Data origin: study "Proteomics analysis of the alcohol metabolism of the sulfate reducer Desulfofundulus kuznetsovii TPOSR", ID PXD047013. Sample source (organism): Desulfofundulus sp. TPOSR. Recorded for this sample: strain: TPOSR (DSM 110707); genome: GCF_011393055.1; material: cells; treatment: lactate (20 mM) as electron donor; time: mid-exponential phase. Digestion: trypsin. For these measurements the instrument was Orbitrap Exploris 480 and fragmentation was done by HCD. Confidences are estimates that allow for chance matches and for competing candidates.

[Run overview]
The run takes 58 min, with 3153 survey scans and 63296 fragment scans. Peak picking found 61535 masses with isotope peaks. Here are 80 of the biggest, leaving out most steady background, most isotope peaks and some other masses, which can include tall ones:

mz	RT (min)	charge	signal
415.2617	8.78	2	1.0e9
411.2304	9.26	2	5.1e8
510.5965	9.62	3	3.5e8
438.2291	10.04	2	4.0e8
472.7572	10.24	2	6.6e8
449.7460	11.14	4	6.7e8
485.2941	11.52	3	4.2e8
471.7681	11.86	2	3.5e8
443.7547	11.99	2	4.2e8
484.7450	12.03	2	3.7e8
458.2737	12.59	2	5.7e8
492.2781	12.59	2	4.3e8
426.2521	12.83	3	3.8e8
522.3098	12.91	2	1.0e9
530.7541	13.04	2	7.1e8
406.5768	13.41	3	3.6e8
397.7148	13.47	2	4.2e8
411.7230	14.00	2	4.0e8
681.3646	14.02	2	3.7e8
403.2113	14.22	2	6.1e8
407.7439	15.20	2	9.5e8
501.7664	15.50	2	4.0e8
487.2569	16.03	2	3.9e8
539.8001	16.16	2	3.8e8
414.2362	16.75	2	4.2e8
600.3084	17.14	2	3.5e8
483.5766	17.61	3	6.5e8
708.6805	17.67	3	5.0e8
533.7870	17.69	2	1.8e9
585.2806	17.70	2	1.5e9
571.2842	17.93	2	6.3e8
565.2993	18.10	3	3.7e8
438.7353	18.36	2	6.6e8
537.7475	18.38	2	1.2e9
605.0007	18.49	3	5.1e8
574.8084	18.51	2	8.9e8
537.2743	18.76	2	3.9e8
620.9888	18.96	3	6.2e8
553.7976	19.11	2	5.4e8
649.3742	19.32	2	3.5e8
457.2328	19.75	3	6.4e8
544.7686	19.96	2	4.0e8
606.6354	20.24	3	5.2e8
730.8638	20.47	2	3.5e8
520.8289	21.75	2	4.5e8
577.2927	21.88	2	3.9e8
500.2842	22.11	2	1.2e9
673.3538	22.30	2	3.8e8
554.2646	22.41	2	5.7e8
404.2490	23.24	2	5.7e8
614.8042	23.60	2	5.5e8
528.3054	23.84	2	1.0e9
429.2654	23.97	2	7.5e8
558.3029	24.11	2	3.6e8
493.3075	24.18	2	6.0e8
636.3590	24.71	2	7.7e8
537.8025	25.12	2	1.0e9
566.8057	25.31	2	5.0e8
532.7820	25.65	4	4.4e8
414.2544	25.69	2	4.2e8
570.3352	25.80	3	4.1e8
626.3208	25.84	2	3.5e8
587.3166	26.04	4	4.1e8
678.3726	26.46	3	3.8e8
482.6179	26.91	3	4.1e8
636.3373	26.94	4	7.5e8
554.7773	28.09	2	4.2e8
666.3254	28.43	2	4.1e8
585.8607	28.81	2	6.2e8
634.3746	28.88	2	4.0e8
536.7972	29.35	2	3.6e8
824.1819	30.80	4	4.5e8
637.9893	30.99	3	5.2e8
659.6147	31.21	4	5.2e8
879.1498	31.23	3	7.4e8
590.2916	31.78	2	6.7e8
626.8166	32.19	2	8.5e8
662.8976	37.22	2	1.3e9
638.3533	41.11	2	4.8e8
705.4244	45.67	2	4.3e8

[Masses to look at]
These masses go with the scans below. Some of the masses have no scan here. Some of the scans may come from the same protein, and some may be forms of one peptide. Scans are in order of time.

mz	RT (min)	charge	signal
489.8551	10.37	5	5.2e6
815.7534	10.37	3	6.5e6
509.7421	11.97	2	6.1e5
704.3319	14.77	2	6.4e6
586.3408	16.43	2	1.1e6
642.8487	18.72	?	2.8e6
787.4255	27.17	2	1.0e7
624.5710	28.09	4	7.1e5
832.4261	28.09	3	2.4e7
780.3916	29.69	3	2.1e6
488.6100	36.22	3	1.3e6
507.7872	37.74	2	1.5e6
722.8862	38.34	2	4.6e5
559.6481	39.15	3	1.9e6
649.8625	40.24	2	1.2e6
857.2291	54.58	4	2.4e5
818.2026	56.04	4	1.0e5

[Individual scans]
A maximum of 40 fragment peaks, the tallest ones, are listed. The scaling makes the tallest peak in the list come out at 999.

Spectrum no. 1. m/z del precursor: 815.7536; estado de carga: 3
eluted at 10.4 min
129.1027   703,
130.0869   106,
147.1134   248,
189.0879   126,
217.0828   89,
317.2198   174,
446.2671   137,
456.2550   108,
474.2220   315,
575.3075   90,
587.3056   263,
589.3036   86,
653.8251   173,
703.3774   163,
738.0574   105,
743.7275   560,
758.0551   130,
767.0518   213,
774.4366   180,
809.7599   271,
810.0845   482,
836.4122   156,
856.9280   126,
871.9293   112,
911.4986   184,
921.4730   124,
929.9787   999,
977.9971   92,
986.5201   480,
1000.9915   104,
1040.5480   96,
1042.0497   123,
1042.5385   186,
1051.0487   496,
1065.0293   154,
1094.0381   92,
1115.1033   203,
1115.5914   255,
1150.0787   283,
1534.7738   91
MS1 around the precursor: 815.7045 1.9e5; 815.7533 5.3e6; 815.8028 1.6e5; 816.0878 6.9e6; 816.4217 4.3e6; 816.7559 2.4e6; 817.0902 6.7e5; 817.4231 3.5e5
Candidates, best first:
- SEKELPARHEEVEHAKEEGIK (0.99)
Source protein: Glutamate synthase (NADPH/NADH) small chain (SAMN02745219_02206, A0A1M6I5E3, Desulfofundulus thermosubterraneus)
Matched peaks:
- 929.9787: y16^2
- 129.1027: y1-H2O
- 743.7275: y19^3
- 1051.0487: y18^2
- 810.0845: precursor-NH3^3
- 986.5201: y17^2
- 474.2220: b4
- 1150.0787: b20^2
- 809.7599: precursor-H2O^3
- 587.3056: b5
- 147.1134: y1
- 1115.1033: y19^2
- 1042.5385: y18-NH3^2
- 911.4986: b8
- 774.4366: y7
- 317.2198: y3
- 653.8251: b11^2
- 836.4122: b14^2
- 1065.0293: b18^2
- 446.2671: y4
- 189.0879: a2
- 921.4730: y16-NH3^2
- 1042.0497: y18-H2O^2
- 871.9293: b15^2
- 456.2550: b8^2
- 130.0869: y1-NH3
- 1040.5480: y9
- 977.9971: y17-NH3^2
- 1534.7738: b13
- 575.3075: y5
- 217.0828: b2
- 589.3036: b10^2

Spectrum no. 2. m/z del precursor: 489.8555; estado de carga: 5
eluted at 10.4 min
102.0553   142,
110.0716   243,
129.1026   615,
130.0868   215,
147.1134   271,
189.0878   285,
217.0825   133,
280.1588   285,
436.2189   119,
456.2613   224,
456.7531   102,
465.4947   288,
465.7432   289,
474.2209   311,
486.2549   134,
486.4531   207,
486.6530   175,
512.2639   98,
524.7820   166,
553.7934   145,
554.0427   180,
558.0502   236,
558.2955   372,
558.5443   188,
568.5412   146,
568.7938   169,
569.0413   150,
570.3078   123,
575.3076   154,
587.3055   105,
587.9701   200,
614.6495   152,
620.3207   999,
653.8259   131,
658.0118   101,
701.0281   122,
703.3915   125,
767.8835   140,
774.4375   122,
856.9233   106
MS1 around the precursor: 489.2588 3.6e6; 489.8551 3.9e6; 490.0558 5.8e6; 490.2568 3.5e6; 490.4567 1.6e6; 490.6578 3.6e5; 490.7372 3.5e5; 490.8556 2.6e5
Same neutral mass as scan 1, in a different charge state and at about the same time. Shared peaks include that scan's b2, b4, b5, b11^2, y1, y5 and y7.
Candidates, best first:
- SEKELPARHEEVEHAKEEGIK (0.99)
Source protein: Glutamate synthase (NADPH/NADH) small chain (SAMN02745219_02206, A0A1M6I5E3, Desulfofundulus thermosubterraneus)
Matched peaks:
- 620.3207: y16^3
- 129.1026: y1-H2O
- 474.2209: b4
- 189.0878: a2
- 147.1134: y1
- 110.0716: Imm-H
- 130.0868: y1-NH3
- 486.4531: precursor-NH3^5
- 587.9701: y15^3
- 486.6530: precursor-NH3^5 iso1
- 524.7820: b9^2
- 575.3076: y5
- 102.0553: Imm-E
- 767.8835: b13^2
- 486.2549: precursor-H2O^5
- 217.0825: b2
- 653.8259: b11^2
- 570.3078: y10^2
- 701.0281: y18^3
- 774.4375: y7
- 436.2189: b11^3
- 587.3055: b5
- 658.0118: y17^3

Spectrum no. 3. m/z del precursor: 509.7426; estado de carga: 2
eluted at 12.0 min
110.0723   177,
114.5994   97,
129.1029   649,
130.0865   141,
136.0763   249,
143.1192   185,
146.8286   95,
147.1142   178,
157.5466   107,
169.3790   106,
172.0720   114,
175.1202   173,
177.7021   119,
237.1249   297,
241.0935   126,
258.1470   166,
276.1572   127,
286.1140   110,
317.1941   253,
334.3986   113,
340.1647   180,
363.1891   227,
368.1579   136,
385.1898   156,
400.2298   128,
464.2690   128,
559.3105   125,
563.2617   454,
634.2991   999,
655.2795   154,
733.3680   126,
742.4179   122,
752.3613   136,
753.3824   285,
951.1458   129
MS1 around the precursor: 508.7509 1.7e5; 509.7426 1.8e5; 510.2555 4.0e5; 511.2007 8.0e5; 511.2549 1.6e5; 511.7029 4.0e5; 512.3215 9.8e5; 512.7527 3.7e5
Candidates, best first:
- GGGNVAMDAAR (0.99)
Source protein: Glutamate synthase (NADPH/NADH) small chain (SAMN02745219_02206, A0A1M6I5E3, Desulfofundulus thermosubterraneus)
Matched peaks:
- 634.2991: y6
- 563.2617: y5
- 317.1941: y3
- 175.1202: y1
- 368.1579: b5-NH3
- 733.3680: y7
- 172.0720: b3
- 286.1140: b4

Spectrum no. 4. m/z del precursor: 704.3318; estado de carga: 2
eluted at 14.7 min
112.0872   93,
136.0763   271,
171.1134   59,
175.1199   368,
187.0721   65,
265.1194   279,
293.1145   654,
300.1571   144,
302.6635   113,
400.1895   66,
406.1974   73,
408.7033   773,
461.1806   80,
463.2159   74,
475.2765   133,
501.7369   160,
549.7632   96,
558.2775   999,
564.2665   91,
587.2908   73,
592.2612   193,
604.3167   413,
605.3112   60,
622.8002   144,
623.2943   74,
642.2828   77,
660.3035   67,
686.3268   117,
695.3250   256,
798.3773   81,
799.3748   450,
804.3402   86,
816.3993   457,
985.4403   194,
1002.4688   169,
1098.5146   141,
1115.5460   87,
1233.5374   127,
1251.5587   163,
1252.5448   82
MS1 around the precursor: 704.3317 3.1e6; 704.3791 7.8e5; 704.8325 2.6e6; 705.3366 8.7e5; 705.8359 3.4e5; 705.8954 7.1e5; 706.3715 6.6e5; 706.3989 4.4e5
Candidates, best first:
- YELGEPDESGRR (0.99)
Source protein: Glutamate synthase (NADPH/NADH) small chain (SAMN02745219_02206, A0A1M6I5E3, Desulfofundulus thermosubterraneus)
Matched peaks:
- 558.2775: y10^2
- 408.7033: y7^2
- 293.1145: b2
- 816.3993: y7
- 799.3748: y7-NH3
- 604.3167: y5
- 175.1199: y1
- 265.1194: a2
- 136.0763: Imm-Y
- 695.3250: precursor-H2O^2
- 985.4403: y9-NH3
- 592.2612: b5
- 1002.4688: y9
- 501.7369: y9^2
- 300.1571: int(ELG)
- 622.8002: y11^2
- 1098.5146: y10-NH3
- 475.2765: y4
- 1233.5374: b11
- 549.7632: y10-NH3^2
- 112.0872: Imm-R-NH3
- 564.2665: a5
- 1115.5460: y10
- 804.3402: b7
- 798.3773: y7-H2O
- 642.2828: int(PDESGR)
- 463.2159: b4
- 587.2908: y5-NH3
- 406.1974: b3
- 400.1895: y7-NH3^2
- 187.0721: int(GE)
- 171.1134: int(LG)

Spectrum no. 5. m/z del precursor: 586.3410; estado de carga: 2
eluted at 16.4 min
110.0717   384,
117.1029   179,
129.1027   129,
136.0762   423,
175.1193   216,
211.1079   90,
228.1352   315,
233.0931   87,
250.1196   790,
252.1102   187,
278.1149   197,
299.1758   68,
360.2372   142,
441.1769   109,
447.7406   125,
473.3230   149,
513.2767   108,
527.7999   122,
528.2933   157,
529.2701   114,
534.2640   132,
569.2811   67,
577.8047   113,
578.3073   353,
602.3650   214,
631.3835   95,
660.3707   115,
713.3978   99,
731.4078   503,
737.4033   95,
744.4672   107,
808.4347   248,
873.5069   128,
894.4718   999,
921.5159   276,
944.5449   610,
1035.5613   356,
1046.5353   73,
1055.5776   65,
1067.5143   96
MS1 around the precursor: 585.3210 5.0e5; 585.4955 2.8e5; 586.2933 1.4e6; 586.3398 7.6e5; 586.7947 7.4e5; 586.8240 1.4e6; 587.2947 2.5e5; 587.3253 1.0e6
Candidates, best first:
- VQAEIENLKK (0.99)
Source protein: Glutamate synthase (NADPH/NADH) small chain (SAMN02745219_02206, A0A1M6I5E3, Desulfofundulus thermosubterraneus)
Matched peaks:
- 944.5449: y8
- 228.1352: b2
- 528.2933: y9-NH3^2
- 129.1027: y1-H2O
- 873.5069: y7
- 527.7999: y9-H2O^2
- 513.2767: b9^2
- 744.4672: y6
- 631.3835: y5
- 211.1079: b2-NH3
- 299.1758: b3
- 1055.5776: y9-NH3

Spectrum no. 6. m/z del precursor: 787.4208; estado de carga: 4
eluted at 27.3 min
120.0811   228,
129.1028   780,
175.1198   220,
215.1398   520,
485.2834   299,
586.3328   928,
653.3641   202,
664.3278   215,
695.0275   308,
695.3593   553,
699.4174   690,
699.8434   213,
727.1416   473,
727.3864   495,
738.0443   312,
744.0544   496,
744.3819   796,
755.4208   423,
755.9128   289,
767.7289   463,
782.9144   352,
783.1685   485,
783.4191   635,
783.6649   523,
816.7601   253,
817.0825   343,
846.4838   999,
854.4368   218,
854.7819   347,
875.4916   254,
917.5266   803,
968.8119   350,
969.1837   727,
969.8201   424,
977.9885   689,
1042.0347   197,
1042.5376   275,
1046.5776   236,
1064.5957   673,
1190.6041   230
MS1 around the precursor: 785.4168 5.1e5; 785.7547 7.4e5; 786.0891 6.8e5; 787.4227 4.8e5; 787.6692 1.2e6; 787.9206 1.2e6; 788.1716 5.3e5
Candidates, best first:
- ELPARHEEVEHAKEEGIKFAFLTNPVR (0.90)
Source protein: Glutamate synthase (NADPH/NADH) small chain (SAMN02745219_02206, A0A1M6I5E3, Desulfofundulus thermosubterraneus)
Matched peaks:
- 846.4838: y7
- 586.3328: y5
- 917.5266: y8
- 699.4174: y6
- 977.9885: b17^2
- 1064.5957: y9
- 783.4191: precursor-NH3^4 iso1
- 695.3593: b18^3 iso1
- 783.6649: precursor-NH3^4 iso2
- 215.1398: a2
- 744.0544: b19^3
- 783.1685: precursor-NH3^4
- 767.7289: b20^3
- 782.9144: precursor-H2O^4
- 695.0275: b18^3
- 485.2834: y4
- 1042.5376: b18^2 iso1
- 816.7601: b21^3
- 1046.5776: y9-H2O
- 120.0811: Imm-F
- 175.1198: y1
- 854.4368: b22^3
- 664.3278: b11^2
- 699.8434: b12^2
- 1042.0347: b18^2

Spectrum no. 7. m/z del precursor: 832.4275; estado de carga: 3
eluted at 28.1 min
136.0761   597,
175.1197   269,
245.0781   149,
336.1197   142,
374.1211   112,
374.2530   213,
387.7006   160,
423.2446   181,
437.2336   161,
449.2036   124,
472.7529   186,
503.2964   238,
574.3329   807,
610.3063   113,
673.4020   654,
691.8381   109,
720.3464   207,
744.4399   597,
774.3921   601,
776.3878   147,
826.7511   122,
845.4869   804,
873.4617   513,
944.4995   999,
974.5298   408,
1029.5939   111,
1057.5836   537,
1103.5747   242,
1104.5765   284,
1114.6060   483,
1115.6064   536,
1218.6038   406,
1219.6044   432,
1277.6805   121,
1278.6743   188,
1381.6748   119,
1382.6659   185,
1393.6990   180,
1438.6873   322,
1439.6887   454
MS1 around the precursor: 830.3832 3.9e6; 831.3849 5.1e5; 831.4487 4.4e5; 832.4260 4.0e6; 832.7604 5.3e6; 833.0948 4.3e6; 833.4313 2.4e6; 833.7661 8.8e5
Candidates, best first:
- IRNFNEVALGYDEETAVAEAKR (0.99)
Source protein: Glutamate synthase (NADPH/NADH) small chain (SAMN02745219_02206, A0A1M6I5E3, Desulfofundulus thermosubterraneus)
Matched peaks:
- 944.4995: b8
- 574.3329: y5
- 845.4869: y8
- 673.4020: y6
- 774.3921: b6
- 136.0761: Imm-Y
- 744.4399: y7
- 1057.5836: b9
- 1115.6064: b10 iso1
- 873.4617: b7
- 1114.6060: b10
- 1439.6887: y13 iso1
- 1219.6044: y11 iso1
- 974.5298: y9
- 1218.6038: y11
- 1438.6873: y13
- 1104.5765: y10 iso1
- 175.1197: y1
- 1103.5747: y10
- 503.2964: y4
- 374.2530: y3
- 1278.6743: b11 iso1
- 472.7529: b8^2
- 423.2446: y8^2
- 437.2336: b7^2
- 387.7006: b6^2
- 245.0781: int(DE)
- 776.3878: y14^2
- 336.1197: int(GYD)
- 449.2036: int(LGYD)
- 826.7511: precursor-NH3^3
- 1277.6805: b11
- 1381.6748: y12
- 374.1211: int(DEE)
- 1029.5939: a9

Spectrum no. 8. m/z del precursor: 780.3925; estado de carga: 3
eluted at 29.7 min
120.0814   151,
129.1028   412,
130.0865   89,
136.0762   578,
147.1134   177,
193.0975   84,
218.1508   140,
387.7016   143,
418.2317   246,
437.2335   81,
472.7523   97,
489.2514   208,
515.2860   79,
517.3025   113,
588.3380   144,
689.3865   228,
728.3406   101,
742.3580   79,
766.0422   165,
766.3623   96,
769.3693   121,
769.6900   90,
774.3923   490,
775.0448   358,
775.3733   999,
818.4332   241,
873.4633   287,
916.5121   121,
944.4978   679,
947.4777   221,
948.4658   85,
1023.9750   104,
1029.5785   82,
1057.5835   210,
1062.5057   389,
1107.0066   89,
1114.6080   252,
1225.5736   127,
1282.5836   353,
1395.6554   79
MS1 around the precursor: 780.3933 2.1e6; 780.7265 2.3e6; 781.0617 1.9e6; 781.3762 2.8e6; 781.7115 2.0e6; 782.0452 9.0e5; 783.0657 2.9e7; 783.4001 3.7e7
Compared with scan 7, this peptide measures about 156.11 Da lighter. The peaks in common include that scan's b6, b6^2, b7, b7^2, b8, b8^2, b9 and b10. Shifted by that mass: that scan's y3 to 218.1508 (y2 here), y5 to 418.2317 (y4 here), y6 to 517.3025 (y5 here), y7 to 588.3380 (y6 here), y8 to 689.3865 (y7 here).
Candidates, best first:
- IRNFNEVALGYDEETAVAEAK (0.99)
Source protein: Glutamate synthase (NADPH/NADH) small chain (SAMN02745219_02206, A0A1M6I5E3, Desulfofundulus thermosubterraneus)
Matched peaks:
- 944.4978: b8
- 136.0762: Imm-Y
- 774.3923: b6
- 129.1028: y1-H2O
- 1062.5057: y10
- 1282.5836: y12
- 873.4633: b7
- 1114.6080: b10
- 418.2317: y4
- 818.4332: y8
- 689.3865: y7
- 947.4777: y9
- 1057.5835: b9
- 147.1134: y1
- 120.0814: Imm-F
- 588.3380: y6
- 387.7016: b6^2
- 218.1508: y2
- 1225.5736: y11
- 517.3025: y5
- 472.7523: b8^2
- 130.0865: y1-NH3
- 437.2335: b7^2
- 1395.6554: y13

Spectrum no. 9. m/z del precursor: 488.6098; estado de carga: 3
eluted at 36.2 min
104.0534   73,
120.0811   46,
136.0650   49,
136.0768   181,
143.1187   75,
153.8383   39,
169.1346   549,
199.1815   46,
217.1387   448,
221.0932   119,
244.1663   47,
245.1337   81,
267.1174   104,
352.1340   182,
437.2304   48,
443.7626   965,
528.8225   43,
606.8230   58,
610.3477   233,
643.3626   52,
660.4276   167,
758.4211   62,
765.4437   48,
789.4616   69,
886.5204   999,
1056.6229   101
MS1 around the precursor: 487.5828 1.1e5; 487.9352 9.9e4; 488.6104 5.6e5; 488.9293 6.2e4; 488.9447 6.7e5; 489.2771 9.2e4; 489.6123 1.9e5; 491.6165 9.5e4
Candidates, best first:
- LMYGIPEFRLPK (0.99)
Source protein: Glutamate synthase (NADPH/NADH) small chain (SAMN02745219_02206, A0A1M6I5E3, Desulfofundulus thermosubterraneus)
Matched peaks:
- 886.5204: y7
- 443.7626: y7^2
- 217.1387: a2
- 610.3477: y10^2
- 352.1340: int(MYG)
- 136.0768: Imm-Y
- 660.4276: y5
- 221.0932: int(YG)
- 1056.6229: y9
- 245.1337: b2
- 104.0534: Imm-M
- 789.4616: y6
- 643.3626: int(PEFRL)
- 244.1663: y2
- 120.0811: Imm-F
- 528.8225: y9^2

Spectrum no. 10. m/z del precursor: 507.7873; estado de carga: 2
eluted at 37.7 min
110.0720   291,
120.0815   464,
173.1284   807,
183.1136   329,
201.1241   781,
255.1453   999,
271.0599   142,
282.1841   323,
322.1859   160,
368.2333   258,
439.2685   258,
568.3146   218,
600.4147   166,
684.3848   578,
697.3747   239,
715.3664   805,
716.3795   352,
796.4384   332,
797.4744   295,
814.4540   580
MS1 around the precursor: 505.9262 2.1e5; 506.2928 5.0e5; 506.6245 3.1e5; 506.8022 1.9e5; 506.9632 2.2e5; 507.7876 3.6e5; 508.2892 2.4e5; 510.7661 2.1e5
Candidates, best first:
- VTVFEALHV (0.99)
Source protein: Glutamate synthase (NADPH/NADH) small chain (SAMN02745219_02206, A0A1M6I5E3, Desulfofundulus thermosubterraneus)
Matched peaks:
- 255.1453: y2
- 173.1284: a2
- 715.3664: y6
- 201.1241: b2
- 814.4540: y7
- 120.0815: Imm-F
- 796.4384: y7-H2O
- 183.1136: b2-H2O
- 282.1841: b3-H2O
- 110.0720: Imm-H
- 368.2333: y3
- 439.2685: y4
- 697.3747: y6-H2O
- 568.3146: y5

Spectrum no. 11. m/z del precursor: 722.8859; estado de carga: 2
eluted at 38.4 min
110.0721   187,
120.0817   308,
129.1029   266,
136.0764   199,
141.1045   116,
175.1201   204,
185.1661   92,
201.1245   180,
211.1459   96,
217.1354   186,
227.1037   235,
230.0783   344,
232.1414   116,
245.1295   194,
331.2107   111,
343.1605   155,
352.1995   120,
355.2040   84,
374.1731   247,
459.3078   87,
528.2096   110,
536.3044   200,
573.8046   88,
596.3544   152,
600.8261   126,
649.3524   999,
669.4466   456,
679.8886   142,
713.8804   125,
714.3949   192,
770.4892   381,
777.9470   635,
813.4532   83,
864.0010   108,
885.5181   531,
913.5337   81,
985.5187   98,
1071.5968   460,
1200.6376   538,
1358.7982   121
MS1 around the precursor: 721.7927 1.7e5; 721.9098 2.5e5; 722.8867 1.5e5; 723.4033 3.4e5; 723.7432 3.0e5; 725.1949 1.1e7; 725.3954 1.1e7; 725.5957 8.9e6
Candidates, best first:
- FPEWDTPIKVGR (0.99)
Source protein: Glutamate synthase (NADPH/NADH) small chain (SAMN02745219_02206, A0A1M6I5E3, Desulfofundulus thermosubterraneus)
Matched peaks:
- 649.3524: y11^2
- 1200.6376: y10
- 885.5181: y8
- 1071.5968: y9
- 669.4466: y6
- 770.4892: y7
- 120.0817: Imm-F
- 374.1731: b3
- 227.1037: int(PE)
- 175.1201: y1
- 536.3044: y9^2
- 245.1295: b2
- 217.1354: a2
- 600.8261: y10^2
- 713.8804: precursor-H2O^2
- 232.1414: y2
- 331.2107: y3
- 528.2096: int(PEWD)
- 211.1459: int(PI)
- 459.3078: y4

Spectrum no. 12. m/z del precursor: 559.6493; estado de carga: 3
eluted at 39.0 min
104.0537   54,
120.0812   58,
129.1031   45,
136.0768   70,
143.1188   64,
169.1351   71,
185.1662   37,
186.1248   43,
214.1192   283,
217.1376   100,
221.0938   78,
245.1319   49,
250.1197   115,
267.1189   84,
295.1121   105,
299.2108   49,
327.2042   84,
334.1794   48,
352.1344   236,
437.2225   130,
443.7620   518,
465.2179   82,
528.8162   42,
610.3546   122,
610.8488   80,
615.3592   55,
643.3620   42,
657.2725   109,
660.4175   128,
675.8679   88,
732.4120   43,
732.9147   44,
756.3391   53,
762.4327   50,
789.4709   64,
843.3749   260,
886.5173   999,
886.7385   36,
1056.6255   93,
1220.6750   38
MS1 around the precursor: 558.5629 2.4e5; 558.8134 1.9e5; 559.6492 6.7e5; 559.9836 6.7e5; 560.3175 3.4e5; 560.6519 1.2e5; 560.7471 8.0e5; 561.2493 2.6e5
Relative to scan 9, the neutral mass is about 213.12 Da heavier. The peaks in common include that scan's y5, y6, y7, y7^2, y9, y9^2 and y10^2.
Candidates, best first:
- GGVLMYGIPEFRLPK (0.99)
Source protein: Glutamate synthase (NADPH/NADH) small chain (SAMN02745219_02206, A0A1M6I5E3, Desulfofundulus thermosubterraneus)
Matched peaks:
- 886.5173: y7
- 443.7620: y7^2
- 214.1192: b3
- 352.1344: int(MYG)
- 660.4175: y5
- 610.3546: y10^2
- 295.1121: int(MY)
- 217.1376: int(LM-CO)
- 1056.6255: y9
- 675.8679: y11^2
- 327.2042: b4
- 267.1189: int(MY-CO)
- 465.2179: int(LMYG)
- 221.0938: int(YG)
- 136.0768: Imm-Y
- 789.4709: y6
- 120.0812: Imm-F
- 104.0537: Imm-M
- 299.2108: a4
- 245.1319: int(LM)
- 334.1794: int(YGI)
- 129.1031: y1-H2O
- 732.9147: y12^2 iso1
- 186.1248: a3
- 732.4120: y12^2
- 643.3620: int(PEFRL)
- 528.8162: y9^2

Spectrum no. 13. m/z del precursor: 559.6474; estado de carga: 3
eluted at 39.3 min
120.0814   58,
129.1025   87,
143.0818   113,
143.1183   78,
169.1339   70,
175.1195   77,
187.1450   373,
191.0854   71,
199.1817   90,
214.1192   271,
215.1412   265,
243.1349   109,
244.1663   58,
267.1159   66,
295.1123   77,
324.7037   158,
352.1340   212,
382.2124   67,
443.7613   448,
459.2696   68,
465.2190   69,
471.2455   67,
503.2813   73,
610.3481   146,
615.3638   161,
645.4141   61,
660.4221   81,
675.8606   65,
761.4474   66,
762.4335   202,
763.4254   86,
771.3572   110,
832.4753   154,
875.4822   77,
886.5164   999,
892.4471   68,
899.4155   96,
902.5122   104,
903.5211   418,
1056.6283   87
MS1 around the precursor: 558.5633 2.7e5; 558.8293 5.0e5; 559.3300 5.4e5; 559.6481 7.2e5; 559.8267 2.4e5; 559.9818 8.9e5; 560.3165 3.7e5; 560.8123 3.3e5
The same precursor as scan 12 and at about the same time. Shared peaks include scan 12's b3, y5, y7, y7^2, y9, y10^2 and y11^2.
Candidates, best first:
- GGVLMYGIPEFRLPK (0.99)
Source protein: Glutamate synthase (NADPH/NADH) small chain (SAMN02745219_02206, A0A1M6I5E3, Desulfofundulus thermosubterraneus)
Matched peaks:
- 886.5164: y7
- 443.7613: y7^2
- 214.1192: b3
- 352.1340: int(MYG)
- 610.3481: y10^2
- 129.1025: y1-H2O
- 1056.6283: y9
- 660.4221: y5
- 465.2190: int(LMYG)
- 675.8606: y11^2
- 120.0814: Imm-F
- 244.1663: y2

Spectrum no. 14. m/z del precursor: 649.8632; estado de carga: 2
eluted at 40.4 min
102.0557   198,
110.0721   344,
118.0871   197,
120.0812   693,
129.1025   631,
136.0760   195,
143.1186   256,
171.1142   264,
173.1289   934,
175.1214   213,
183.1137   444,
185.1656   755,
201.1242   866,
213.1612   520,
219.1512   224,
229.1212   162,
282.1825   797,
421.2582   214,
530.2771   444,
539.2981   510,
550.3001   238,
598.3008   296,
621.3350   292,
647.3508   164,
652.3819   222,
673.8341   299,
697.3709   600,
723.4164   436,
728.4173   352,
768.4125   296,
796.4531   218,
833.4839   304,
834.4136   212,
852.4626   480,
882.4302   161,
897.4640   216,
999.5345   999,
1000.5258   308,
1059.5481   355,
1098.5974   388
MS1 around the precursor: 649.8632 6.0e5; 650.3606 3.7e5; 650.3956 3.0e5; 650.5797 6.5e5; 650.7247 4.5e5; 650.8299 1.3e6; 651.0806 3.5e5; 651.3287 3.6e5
Relative to scan 10, this peptide measures about 284.15 Da heavier. Shared peaks include that scan's b2. Shifted by that mass: scan 10's y2 to 539.2981 (y6 here), y3 to 652.3819 (y7 here), y4 to 723.4164 (y8 here), y5 to 852.4626 (y9 here), y6 to 999.5345 (y10 here).
Candidates, best first:
- VTVFEALHVAGGV (0.99)
Source protein: Glutamate synthase (NADPH/NADH) small chain (SAMN02745219_02206, A0A1M6I5E3, Desulfofundulus thermosubterraneus)
Matched peaks:
- 999.5345: y10
- 173.1289: a2
- 201.1242: b2
- 282.1825: b3-H2O
- 120.0812: Imm-F
- 539.2981: y6
- 852.4626: y9
- 183.1137: b2-H2O
- 723.4164: y8
- 1098.5974: y11
- 110.0721: Imm-H
- 171.1142: int(VA)
- 143.1186: int(VA-CO)
- 652.3819: y7
- 421.2582: int(ALHV)
- 102.0557: Imm-E
- 118.0871: y1
- 647.3508: b6

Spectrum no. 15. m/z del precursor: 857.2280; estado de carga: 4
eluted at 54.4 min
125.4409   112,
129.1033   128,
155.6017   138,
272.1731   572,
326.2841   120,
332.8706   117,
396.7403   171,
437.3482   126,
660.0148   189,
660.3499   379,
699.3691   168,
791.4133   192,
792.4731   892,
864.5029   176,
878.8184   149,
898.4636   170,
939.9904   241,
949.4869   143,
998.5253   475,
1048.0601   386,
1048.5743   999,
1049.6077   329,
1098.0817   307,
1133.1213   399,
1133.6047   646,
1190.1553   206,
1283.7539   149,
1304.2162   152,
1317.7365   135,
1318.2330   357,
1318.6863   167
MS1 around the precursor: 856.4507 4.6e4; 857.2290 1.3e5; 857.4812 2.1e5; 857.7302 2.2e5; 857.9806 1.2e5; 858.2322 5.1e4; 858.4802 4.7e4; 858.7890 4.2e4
Candidates, best first:
- RRPVPIPGSEFVMDVDTVVVAIGQAPNPLVPR (0.90)
Source protein: Glutamate synthase (NADPH/NADH) small chain (SAMN02745219_02206, A0A1M6I5E3, Desulfofundulus thermosubterraneus)
Matched peaks:
- 1048.5743: y10
- 792.4731: y7
- 272.1731: y2
- 998.5253: b18^2
- 1133.1213: b21^2
- 1048.0601: b19^2
- 939.9904: b17-H2O^2
- 791.4133: b14^2
- 864.5029: y17-H2O^2
- 396.7403: y7^2
- 898.4636: b16^2
- 878.8184: b25^3
- 1317.7365: b12-H2O

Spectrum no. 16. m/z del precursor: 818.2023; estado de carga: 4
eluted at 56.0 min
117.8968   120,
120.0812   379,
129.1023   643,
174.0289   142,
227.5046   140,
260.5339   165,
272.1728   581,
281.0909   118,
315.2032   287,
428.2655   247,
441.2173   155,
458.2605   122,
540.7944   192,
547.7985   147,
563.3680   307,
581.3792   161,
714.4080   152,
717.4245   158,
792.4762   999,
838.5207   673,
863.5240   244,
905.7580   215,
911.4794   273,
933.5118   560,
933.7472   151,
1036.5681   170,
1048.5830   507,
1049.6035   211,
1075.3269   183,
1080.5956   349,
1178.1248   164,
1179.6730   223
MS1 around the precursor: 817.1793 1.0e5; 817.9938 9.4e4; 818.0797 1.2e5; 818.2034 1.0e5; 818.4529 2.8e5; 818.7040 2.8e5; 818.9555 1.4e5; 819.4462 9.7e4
Against scan 15, this peptide measures about 156.10 Da lighter. The peaks in common include scan 15's y2, y7 and y10.
Candidates, best first:
- RPVPIPGSEFVMDVDTVVVAIGQAPNPLVPR (0.90)
Source protein: Glutamate synthase (NADPH/NADH) small chain (SAMN02745219_02206, A0A1M6I5E3, Desulfofundulus thermosubterraneus)
Matched peaks:
- 792.4762: y7
- 272.1728: y2
- 933.5118: b9
- 1048.5830: y10
- 120.0812: Imm-F
- 1080.5956: b10
- 563.3680: b5
- 911.4794: b17-H2O^2
- 863.5240: y8
- 1179.6730: b11
- 540.7944: b10^2
- 581.3792: y5
- 458.2605: b9-H2O^2

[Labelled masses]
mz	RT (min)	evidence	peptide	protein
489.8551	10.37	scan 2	SEKELPARHEEVEHAKEEGIK	Glutamate synthase (NADPH/NADH) small chain (A0A1M6I5E3)
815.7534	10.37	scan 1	SEKELPARHEEVEHAKEEGIK	Glutamate synthase (NADPH/NADH) small chain (A0A1M6I5E3)
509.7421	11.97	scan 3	GGGNVAMDAAR	Glutamate synthase (NADPH/NADH) small chain (A0A1M6I5E3)
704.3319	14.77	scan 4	YELGEPDESGRR	Glutamate synthase (NADPH/NADH) small chain (A0A1M6I5E3)
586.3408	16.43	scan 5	VQAEIENLKK	Glutamate synthase (NADPH/NADH) small chain (A0A1M6I5E3)
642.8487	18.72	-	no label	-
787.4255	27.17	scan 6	ELPARHEEVEHAKEEGIKFAFLTNPVR	Glutamate synthase (NADPH/NADH) small chain (A0A1M6I5E3)
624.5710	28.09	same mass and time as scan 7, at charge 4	IRNFNEVALGYDEETAVAEAKR	Glutamate synthase (NADPH/NADH) small chain (A0A1M6I5E3)
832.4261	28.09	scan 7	IRNFNEVALGYDEETAVAEAKR	Glutamate synthase (NADPH/NADH) small chain (A0A1M6I5E3)
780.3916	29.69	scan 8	IRNFNEVALGYDEETAVAEAK	Glutamate synthase (NADPH/NADH) small chain (A0A1M6I5E3)
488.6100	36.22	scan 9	LMYGIPEFRLPK	Glutamate synthase (NADPH/NADH) small chain (A0A1M6I5E3)
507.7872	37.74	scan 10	VTVFEALHV	Glutamate synthase (NADPH/NADH) small chain (A0A1M6I5E3)
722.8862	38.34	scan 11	FPEWDTPIKVGR	Glutamate synthase (NADPH/NADH) small chain (A0A1M6I5E3)
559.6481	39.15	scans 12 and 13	GGVLMYGIPEFRLPK	Glutamate synthase (NADPH/NADH) small chain (A0A1M6I5E3)
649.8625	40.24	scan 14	VTVFEALHVAGGV	Glutamate synthase (NADPH/NADH) small chain (A0A1M6I5E3)
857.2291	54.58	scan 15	RRPVPIPGSEFVMDVDTVVVAIGQAPNPLVPR	Glutamate synthase (NADPH/NADH) small chain (A0A1M6I5E3)
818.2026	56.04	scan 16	RPVPIPGSEFVMDVDTVVVAIGQAPNPLVPR	Glutamate synthase (NADPH/NADH) small chain (A0A1M6I5E3)

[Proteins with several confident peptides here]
- Scans 1, 2, 3, 4, 5, 6, 7, 8, 9, 10, 11, 12, 13, 14, 15 and 16: 14 peptides of Glutamate synthase (NADPH/NADH) small chain (SAMN02745219_02206, A0A1M6I5E3, Desulfofundulus thermosubterraneus). These scans cover residues 23-44, 169-193, 196-205, 274-285, 291-301, 318-347 and 364-406 of its 469 residues.